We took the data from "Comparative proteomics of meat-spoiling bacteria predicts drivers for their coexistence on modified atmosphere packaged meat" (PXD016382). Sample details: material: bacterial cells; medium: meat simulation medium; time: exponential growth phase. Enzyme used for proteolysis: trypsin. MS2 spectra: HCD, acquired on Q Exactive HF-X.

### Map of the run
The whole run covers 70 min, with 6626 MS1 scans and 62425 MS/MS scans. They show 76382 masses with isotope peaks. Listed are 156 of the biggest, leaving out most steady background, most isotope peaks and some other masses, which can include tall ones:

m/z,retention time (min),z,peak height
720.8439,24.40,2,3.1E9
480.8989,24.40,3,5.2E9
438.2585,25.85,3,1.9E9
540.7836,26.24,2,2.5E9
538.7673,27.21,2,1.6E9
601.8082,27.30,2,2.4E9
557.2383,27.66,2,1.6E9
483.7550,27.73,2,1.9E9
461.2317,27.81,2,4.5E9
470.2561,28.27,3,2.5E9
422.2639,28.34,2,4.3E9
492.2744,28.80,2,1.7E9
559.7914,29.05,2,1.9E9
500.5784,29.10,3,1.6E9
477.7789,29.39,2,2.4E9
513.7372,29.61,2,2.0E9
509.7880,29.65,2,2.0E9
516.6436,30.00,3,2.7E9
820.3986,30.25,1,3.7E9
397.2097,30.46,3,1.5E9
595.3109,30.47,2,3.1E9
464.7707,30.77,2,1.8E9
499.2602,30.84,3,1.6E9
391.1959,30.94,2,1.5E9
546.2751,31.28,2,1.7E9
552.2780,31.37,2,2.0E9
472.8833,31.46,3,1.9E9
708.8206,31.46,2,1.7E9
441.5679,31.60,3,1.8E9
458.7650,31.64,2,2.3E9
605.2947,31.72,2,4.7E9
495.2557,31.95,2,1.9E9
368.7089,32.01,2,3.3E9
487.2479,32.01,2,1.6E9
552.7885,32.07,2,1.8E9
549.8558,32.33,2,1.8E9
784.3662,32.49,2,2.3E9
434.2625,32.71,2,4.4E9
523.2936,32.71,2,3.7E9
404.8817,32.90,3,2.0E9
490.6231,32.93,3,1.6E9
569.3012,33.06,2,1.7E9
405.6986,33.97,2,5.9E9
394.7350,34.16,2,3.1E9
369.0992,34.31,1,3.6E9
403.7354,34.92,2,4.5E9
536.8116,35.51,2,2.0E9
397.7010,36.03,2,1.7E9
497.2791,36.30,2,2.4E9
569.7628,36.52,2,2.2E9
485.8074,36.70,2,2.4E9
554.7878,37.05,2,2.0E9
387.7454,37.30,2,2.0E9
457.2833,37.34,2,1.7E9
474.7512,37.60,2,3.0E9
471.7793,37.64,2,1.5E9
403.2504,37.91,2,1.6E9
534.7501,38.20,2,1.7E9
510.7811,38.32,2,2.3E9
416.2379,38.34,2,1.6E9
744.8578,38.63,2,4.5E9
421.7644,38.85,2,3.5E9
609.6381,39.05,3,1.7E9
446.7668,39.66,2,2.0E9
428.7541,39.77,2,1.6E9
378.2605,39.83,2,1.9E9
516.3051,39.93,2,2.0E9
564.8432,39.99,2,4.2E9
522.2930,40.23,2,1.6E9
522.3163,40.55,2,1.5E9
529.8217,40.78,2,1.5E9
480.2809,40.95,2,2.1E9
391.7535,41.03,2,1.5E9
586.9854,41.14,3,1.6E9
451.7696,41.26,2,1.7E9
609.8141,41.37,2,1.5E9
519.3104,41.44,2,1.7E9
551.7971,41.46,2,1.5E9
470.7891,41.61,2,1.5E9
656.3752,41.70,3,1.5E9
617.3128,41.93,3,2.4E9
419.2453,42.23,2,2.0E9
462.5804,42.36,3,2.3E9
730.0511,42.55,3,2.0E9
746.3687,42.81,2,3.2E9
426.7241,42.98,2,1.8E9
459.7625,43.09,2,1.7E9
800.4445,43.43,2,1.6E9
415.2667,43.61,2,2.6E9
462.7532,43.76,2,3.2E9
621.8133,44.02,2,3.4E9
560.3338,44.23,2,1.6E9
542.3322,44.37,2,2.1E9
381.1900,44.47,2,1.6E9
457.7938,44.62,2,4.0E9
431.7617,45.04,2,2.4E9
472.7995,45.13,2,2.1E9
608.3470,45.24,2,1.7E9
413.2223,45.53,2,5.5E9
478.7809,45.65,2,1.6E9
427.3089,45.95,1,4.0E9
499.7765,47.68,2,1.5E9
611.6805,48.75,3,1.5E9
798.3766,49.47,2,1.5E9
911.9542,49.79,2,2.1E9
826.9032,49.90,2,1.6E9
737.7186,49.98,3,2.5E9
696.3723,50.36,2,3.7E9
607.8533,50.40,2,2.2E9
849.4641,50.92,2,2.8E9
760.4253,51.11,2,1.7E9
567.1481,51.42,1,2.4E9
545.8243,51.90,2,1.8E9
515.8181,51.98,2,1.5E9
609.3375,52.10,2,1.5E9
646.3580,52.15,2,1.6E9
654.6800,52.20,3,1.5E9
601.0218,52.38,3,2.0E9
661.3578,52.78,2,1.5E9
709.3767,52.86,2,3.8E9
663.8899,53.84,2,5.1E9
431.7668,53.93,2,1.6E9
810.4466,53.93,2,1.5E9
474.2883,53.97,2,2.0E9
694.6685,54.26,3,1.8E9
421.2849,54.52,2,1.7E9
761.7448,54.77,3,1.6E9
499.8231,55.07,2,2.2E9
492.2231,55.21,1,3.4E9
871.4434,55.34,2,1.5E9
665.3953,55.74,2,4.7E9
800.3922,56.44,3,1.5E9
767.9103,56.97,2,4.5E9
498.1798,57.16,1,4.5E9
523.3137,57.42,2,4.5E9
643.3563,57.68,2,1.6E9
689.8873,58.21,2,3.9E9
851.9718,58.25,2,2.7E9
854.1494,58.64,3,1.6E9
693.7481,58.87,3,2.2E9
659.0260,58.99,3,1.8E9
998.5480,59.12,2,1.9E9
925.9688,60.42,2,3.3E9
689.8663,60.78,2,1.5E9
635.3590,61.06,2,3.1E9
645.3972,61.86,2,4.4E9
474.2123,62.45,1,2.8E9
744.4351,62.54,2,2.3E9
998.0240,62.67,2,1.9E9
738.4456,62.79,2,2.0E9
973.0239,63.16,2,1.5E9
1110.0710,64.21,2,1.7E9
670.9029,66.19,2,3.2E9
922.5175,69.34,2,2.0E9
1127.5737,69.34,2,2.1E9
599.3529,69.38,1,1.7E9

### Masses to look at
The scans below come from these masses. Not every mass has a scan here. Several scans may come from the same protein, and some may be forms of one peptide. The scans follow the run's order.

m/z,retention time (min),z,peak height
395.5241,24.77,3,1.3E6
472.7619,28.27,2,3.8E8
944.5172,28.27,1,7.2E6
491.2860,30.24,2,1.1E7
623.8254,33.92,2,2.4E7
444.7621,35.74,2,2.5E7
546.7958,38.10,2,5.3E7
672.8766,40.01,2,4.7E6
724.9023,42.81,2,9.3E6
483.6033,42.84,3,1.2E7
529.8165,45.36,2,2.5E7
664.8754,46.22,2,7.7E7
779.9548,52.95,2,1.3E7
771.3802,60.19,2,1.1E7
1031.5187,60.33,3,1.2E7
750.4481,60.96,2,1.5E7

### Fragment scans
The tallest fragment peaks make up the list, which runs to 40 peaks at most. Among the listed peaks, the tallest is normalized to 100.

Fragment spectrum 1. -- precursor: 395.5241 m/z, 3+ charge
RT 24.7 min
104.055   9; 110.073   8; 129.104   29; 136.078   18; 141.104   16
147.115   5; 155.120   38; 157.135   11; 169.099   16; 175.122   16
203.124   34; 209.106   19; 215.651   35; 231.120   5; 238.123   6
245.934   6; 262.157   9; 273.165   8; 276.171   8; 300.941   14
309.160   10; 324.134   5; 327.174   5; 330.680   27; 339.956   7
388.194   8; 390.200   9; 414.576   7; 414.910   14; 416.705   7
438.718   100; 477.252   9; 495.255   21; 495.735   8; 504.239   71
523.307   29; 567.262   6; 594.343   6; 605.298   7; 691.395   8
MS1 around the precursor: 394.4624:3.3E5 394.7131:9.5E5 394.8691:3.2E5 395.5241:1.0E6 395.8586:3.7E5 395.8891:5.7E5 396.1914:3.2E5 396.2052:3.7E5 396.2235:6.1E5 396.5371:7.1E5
Proposed sequence: not identified

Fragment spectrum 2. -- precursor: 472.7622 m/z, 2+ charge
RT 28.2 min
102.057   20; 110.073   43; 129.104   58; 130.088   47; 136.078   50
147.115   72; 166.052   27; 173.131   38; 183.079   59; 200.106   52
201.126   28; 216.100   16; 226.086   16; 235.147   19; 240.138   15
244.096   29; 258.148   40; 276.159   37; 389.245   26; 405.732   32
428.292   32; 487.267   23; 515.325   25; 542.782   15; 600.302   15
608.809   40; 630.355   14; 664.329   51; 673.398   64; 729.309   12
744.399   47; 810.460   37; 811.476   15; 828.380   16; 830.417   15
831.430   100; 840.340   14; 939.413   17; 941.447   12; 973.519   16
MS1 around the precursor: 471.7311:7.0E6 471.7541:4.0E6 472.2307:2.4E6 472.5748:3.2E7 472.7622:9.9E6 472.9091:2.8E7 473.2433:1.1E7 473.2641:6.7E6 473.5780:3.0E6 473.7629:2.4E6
Proposed sequence: ISNDSPIAK
Confidence: 99%
Fragment ions:
147.12  y1
428.29  y4
515.33  y5
630.36  y6
744.40  y7
831.43  y8
201.13  b2
129.10  y1-H2O
130.09  y1-NH3
173.13  a2

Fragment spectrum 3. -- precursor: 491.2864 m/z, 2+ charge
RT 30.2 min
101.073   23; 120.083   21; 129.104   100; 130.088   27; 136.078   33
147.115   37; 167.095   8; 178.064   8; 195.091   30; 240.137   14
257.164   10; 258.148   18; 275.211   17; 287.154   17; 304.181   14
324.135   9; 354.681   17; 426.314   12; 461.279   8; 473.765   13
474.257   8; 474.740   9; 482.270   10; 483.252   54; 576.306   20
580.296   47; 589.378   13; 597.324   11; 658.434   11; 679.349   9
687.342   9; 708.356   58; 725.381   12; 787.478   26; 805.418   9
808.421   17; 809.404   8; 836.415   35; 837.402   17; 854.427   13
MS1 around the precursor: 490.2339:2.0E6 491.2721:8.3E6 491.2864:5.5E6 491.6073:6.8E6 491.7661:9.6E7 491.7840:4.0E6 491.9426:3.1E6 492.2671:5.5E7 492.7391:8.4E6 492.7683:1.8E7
Proposed sequence: GHEVTAIVR
Confidence: 90%
Fragment ions:
658.43  y6
787.48  y7
195.09  b2
324.14  b3
257.16  y2-NH3
167.10  a2

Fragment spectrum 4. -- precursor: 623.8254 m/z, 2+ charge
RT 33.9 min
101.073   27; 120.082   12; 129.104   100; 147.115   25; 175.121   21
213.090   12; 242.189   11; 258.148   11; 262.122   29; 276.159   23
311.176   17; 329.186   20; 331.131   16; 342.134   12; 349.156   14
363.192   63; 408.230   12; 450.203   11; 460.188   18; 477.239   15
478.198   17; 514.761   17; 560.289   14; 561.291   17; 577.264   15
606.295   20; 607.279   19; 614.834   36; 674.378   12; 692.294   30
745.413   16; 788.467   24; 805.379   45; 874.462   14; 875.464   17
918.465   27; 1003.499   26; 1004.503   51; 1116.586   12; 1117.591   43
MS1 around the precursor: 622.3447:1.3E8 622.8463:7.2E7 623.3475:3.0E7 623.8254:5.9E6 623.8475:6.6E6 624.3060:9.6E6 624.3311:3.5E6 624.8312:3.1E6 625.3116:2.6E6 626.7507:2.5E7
Proposed sequence: LSQIIDSNNDK
Confidence: 99%
Fragment ions:
147.12  y1
577.26  y5
692.29  y6
805.38  y7
918.47  y8
329.19  b3
129.10  y1-H2O
514.76  y9-H2O^2
311.18  b3-H2O
101.07  Q immonium

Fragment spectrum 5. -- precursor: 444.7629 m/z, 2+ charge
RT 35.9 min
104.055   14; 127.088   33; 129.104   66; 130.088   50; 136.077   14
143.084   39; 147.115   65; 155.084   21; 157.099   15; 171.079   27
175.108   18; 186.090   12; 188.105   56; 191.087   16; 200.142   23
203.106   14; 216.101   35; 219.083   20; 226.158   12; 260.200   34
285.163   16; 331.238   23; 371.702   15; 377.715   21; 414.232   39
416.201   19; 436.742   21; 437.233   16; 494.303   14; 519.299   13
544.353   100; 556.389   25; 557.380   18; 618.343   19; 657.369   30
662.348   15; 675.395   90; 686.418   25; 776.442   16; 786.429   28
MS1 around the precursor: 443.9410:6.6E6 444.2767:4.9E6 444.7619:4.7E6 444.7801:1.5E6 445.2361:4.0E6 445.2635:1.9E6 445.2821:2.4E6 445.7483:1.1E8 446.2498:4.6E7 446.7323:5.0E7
Proposed sequence: TTESPLLK
Confidence: 90%
Fragment ions:
147.12  y1
260.20  y2
686.42  y6
203.11  b2
130.09  y1-NH3
175.11  a2

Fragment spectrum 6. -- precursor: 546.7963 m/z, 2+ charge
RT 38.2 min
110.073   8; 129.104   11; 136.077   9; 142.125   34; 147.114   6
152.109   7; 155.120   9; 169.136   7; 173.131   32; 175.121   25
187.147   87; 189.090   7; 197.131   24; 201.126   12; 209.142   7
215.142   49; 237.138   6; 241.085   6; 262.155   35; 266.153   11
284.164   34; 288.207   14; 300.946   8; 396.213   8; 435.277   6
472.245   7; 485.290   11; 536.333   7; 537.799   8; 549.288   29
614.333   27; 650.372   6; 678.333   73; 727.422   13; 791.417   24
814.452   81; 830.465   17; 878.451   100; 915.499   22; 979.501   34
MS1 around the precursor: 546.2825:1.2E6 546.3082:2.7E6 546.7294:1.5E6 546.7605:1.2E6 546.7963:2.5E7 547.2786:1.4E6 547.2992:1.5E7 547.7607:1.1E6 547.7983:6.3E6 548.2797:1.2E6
Proposed sequence: ITSIENM(ox)IR
Confidence: 99%
Fragment ions:
175.12  y1
288.21  y2
549.29  y4
678.33  y5
791.42  y6
396.21  y6^2
878.45  y7
979.50  y8
215.14  b2
485.29  y4-CH4SO
614.33  y5-CH4SO
727.42  y6-CH4SO
814.45  y7-CH4SO
915.50  y8-CH4SO
197.13  b2-H2O
284.16  b3-H2O
187.15  a2
173.13  int(SI-CO)
189.09  int(TS)
201.13  int(SI)

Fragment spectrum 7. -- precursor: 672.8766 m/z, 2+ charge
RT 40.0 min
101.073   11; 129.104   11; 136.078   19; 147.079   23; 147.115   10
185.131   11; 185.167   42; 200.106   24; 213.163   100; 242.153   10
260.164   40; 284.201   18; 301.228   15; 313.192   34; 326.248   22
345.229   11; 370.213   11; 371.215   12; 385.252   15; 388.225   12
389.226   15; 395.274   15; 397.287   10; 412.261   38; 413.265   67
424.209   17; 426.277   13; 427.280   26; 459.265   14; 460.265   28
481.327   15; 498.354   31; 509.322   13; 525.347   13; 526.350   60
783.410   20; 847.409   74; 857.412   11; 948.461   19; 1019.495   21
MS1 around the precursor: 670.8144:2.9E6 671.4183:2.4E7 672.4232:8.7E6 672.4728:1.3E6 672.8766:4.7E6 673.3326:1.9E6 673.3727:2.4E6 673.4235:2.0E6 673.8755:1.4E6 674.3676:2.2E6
Proposed sequence: VLIATPGGNM(ox)EVK
Confidence: 90%
Fragment ions:
147.12  y1
847.41  y8
424.21  y8^2
948.46  y9
1019.50  y10
213.16  b2
326.25  b3
397.29  b4
129.10  y1-H2O
783.41  y8-CH4SO
185.17  a2

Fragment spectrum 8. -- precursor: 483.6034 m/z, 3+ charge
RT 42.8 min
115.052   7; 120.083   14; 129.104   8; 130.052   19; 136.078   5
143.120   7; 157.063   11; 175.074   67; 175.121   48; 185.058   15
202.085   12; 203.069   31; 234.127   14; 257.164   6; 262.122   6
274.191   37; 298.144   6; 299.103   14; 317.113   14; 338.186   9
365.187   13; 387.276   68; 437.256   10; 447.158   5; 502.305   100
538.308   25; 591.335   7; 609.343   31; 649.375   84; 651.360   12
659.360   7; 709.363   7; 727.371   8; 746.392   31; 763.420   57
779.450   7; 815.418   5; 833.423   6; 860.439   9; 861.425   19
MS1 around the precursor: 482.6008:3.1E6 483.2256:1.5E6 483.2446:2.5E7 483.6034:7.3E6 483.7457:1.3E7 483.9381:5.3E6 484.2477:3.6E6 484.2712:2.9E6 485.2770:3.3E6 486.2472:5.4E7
Proposed sequence: EKSPDIGLATVYR
Confidence: 99%
Fragment ions:
175.12  y1
338.19  y2
437.26  y3
538.31  y4
609.34  y5
779.45  y7
727.37  b7
591.34  y5-H2O
709.36  b7-H2O
136.08  Y immonium
Further peaks fit a co-eluting peptide: DSNFDIVR [z=2] - b2 203.07, y2 274.19, b3 317.11, y3 387.28, y4 502.31, y5 649.38, y6 763.42

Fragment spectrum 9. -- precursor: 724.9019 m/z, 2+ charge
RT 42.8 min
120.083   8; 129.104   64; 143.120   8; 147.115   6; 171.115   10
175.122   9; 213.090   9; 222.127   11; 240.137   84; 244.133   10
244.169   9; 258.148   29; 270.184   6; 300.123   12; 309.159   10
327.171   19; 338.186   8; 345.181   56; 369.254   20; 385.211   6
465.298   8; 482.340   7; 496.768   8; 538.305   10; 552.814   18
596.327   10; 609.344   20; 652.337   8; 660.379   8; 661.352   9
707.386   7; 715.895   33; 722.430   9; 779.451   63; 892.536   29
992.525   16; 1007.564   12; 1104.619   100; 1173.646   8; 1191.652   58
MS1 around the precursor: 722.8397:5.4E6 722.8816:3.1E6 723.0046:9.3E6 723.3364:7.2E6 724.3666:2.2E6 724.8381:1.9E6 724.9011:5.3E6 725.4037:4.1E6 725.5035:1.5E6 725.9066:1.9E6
The same neutral mass as scan 8, at another charge and at about the same time. Recurring here: scan 8's y1, y2, y4, y5 and y7.
Proposed sequence: EKSPDIGLATVYR
Confidence: 99%
Fragment ions:
175.12  y1
338.19  y2
538.31  y4
609.34  y5
722.43  y6
779.45  y7
892.54  y8
1007.56  y9
1104.62  y10
552.81  y10^2
1191.65  y11
596.33  y11^2
660.38  y12^2
258.15  b2
345.18  b3
1173.65  y11-H2O
240.14  b2-H2O
327.17  b3-H2O
652.34  b6-H2O
715.90  precursor-H2O^2
143.12  int(IG-CO)
171.12  int(IG)
213.09  int(PD)
300.12  int(SPD)

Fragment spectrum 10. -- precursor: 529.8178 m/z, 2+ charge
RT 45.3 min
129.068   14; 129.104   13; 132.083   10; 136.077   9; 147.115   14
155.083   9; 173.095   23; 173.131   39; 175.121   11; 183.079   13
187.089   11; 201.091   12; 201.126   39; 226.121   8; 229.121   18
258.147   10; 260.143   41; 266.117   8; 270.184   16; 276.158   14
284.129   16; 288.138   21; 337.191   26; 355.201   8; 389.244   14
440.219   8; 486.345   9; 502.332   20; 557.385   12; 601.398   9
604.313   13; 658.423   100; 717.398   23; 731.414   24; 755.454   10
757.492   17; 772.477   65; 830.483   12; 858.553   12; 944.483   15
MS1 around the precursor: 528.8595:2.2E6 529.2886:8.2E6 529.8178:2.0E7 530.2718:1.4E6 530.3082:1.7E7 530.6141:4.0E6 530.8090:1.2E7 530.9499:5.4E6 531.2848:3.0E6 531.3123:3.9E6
Proposed sequence: EATVGVLLEK
Confidence: 99%
Fragment ions:
147.12  y1
276.16  y2
389.24  y3
502.33  y4
601.40  y5
658.42  y6
757.49  y7
858.55  y8
201.09  b2
129.10  y1-H2O
258.15  y2-H2O
183.08  b2-H2O
284.13  b3-H2O
440.22  b5-H2O
173.10  a2
270.18  int(GVL)

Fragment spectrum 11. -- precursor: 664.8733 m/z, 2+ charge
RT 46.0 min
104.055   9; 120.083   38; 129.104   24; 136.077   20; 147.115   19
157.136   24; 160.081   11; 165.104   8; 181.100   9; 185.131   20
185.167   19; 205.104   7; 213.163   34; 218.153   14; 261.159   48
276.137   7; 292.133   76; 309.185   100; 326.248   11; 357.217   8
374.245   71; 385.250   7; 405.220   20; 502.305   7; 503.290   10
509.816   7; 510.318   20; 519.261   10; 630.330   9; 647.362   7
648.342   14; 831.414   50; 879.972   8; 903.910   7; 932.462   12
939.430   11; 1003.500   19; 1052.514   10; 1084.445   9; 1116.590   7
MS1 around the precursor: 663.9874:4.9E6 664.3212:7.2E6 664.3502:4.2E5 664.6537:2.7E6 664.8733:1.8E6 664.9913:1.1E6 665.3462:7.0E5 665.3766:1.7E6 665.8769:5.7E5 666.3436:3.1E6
Relative to scan 7, this peptide measures about 16.01 Da lighter. Recurring here: that scan's b2, b3 and y1. Shifted by that mass: scan 7's y8 to 831.41, y9 to 932.46, y10 to 1003.50.
Proposed sequence: VLIATPGGNMEVK
Confidence: 90%
Fragment ions:
147.12  y1
831.41  y8
932.46  y9
1003.50  y10
1116.59  y11
213.16  b2
326.25  b3
129.10  y1-H2O
357.22  y3-H2O
185.17  a2
104.06  M immonium

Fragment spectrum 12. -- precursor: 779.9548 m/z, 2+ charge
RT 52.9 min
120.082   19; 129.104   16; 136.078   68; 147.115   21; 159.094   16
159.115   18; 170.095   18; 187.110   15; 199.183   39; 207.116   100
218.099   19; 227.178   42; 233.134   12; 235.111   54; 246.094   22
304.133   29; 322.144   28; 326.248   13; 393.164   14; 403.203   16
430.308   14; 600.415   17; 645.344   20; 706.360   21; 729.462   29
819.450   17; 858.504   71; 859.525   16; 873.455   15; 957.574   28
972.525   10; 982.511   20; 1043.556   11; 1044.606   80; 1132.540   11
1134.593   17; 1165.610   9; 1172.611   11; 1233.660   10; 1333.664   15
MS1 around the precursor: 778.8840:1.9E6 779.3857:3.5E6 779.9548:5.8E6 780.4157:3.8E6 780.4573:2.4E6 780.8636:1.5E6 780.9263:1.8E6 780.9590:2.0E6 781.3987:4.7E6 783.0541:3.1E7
Proposed sequence: LIVVGGAGSLYVDPAK
Confidence: 90%
Fragment ions:
147.12  y1
1134.59  y12
1233.66  y13
227.18  b2
326.25  b3
129.10  y1-H2O
199.18  a2
136.08  Y immonium
Further peaks fit a co-eluting peptide: M(ox)LQEAVDALIDNGR [z=2] - y8 873.46, y9 972.53, y10 1043.56, y11 1172.61

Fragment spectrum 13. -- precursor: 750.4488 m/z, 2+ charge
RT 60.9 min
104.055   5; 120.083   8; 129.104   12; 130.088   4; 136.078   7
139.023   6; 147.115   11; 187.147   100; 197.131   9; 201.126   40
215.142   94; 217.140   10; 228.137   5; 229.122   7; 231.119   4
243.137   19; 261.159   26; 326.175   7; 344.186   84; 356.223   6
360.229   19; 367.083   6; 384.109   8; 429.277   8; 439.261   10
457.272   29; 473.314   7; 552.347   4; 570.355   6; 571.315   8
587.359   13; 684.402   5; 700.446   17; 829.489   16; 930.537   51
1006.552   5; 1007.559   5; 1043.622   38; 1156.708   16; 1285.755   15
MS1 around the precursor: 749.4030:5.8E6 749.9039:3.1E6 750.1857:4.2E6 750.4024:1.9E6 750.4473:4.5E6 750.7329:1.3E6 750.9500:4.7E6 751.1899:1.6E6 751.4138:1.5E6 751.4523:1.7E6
Proposed sequence: TLEILTELNIVNK
Confidence: 99%
Fragment ions:
147.12  y1
261.16  y2
360.23  y3
473.31  y4
587.36  y5
700.45  y6
829.49  y7
930.54  y8
1043.62  y9
1156.71  y10
1285.76  y11
215.14  b2
344.19  b3
457.27  b4
570.36  b5
129.10  y1-H2O
130.09  y1-NH3
197.13  b2-H2O
326.18  b3-H2O
439.26  b4-H2O
552.35  b5-H2O
187.15  a2
429.28  a4
228.14  int(LN)
243.14  int(LE)
356.22  int(LEI)

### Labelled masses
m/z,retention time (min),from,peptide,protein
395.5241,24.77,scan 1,not assigned,-
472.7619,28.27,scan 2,ISNDSPIAK,greA
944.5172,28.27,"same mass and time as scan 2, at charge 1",ISNDSPIAK,greA
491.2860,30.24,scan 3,GHEVTAIVR,NAD(P)-dependent oxidoreductase (A0AAW9JXH1)
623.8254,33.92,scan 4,LSQIIDSNNDK,greA
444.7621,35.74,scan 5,TTESPLLK,Fur family transcriptional regulator (A0AAW9KE82)
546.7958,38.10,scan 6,ITSIENM(ox)IR,greA
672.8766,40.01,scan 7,VLIATPGGNM(ox)EVK,greA
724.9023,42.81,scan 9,EKSPDIGLATVYR,Fur family transcriptional regulator (A0AAW9KE82)
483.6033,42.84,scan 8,EKSPDIGLATVYR,Fur family transcriptional regulator (A0AAW9KE82)
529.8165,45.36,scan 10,EATVGVLLEK,Fur family transcriptional regulator (A0AAW9KE82)
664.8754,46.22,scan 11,VLIATPGGNMEVK,greA
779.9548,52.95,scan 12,LIVVGGAGSLYVDPAK,NAD(P)-dependent oxidoreductase (A0AAW9JXH1)
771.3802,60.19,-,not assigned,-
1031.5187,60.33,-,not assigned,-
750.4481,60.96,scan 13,TLEILTELNIVNK,Fur family transcriptional regulator (A0AAW9KE82)

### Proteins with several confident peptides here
- Scans 2, 4, 6, 7 and 11: 4 peptides of Transcription elongation factor GreA (greA, A0AAW9KAW1). These scans cover residues 64-83, 120-128 and 139-151 of its 156 residues.
- Scans 3 and 12: 2 peptides of NAD(P)-dependent oxidoreductase (RAK27_11660, A0AAW9JXH1). These scans cover residues 24-32 and 96-111 of its 211 residues.
- Scans 5, 8, 9, 10 and 13: 4 peptides of Fur family transcriptional regulator (RAK27_17420, A0AAW9KE82). These scans cover residues 3-10, 27-36 and 52-77 of its 155 residues.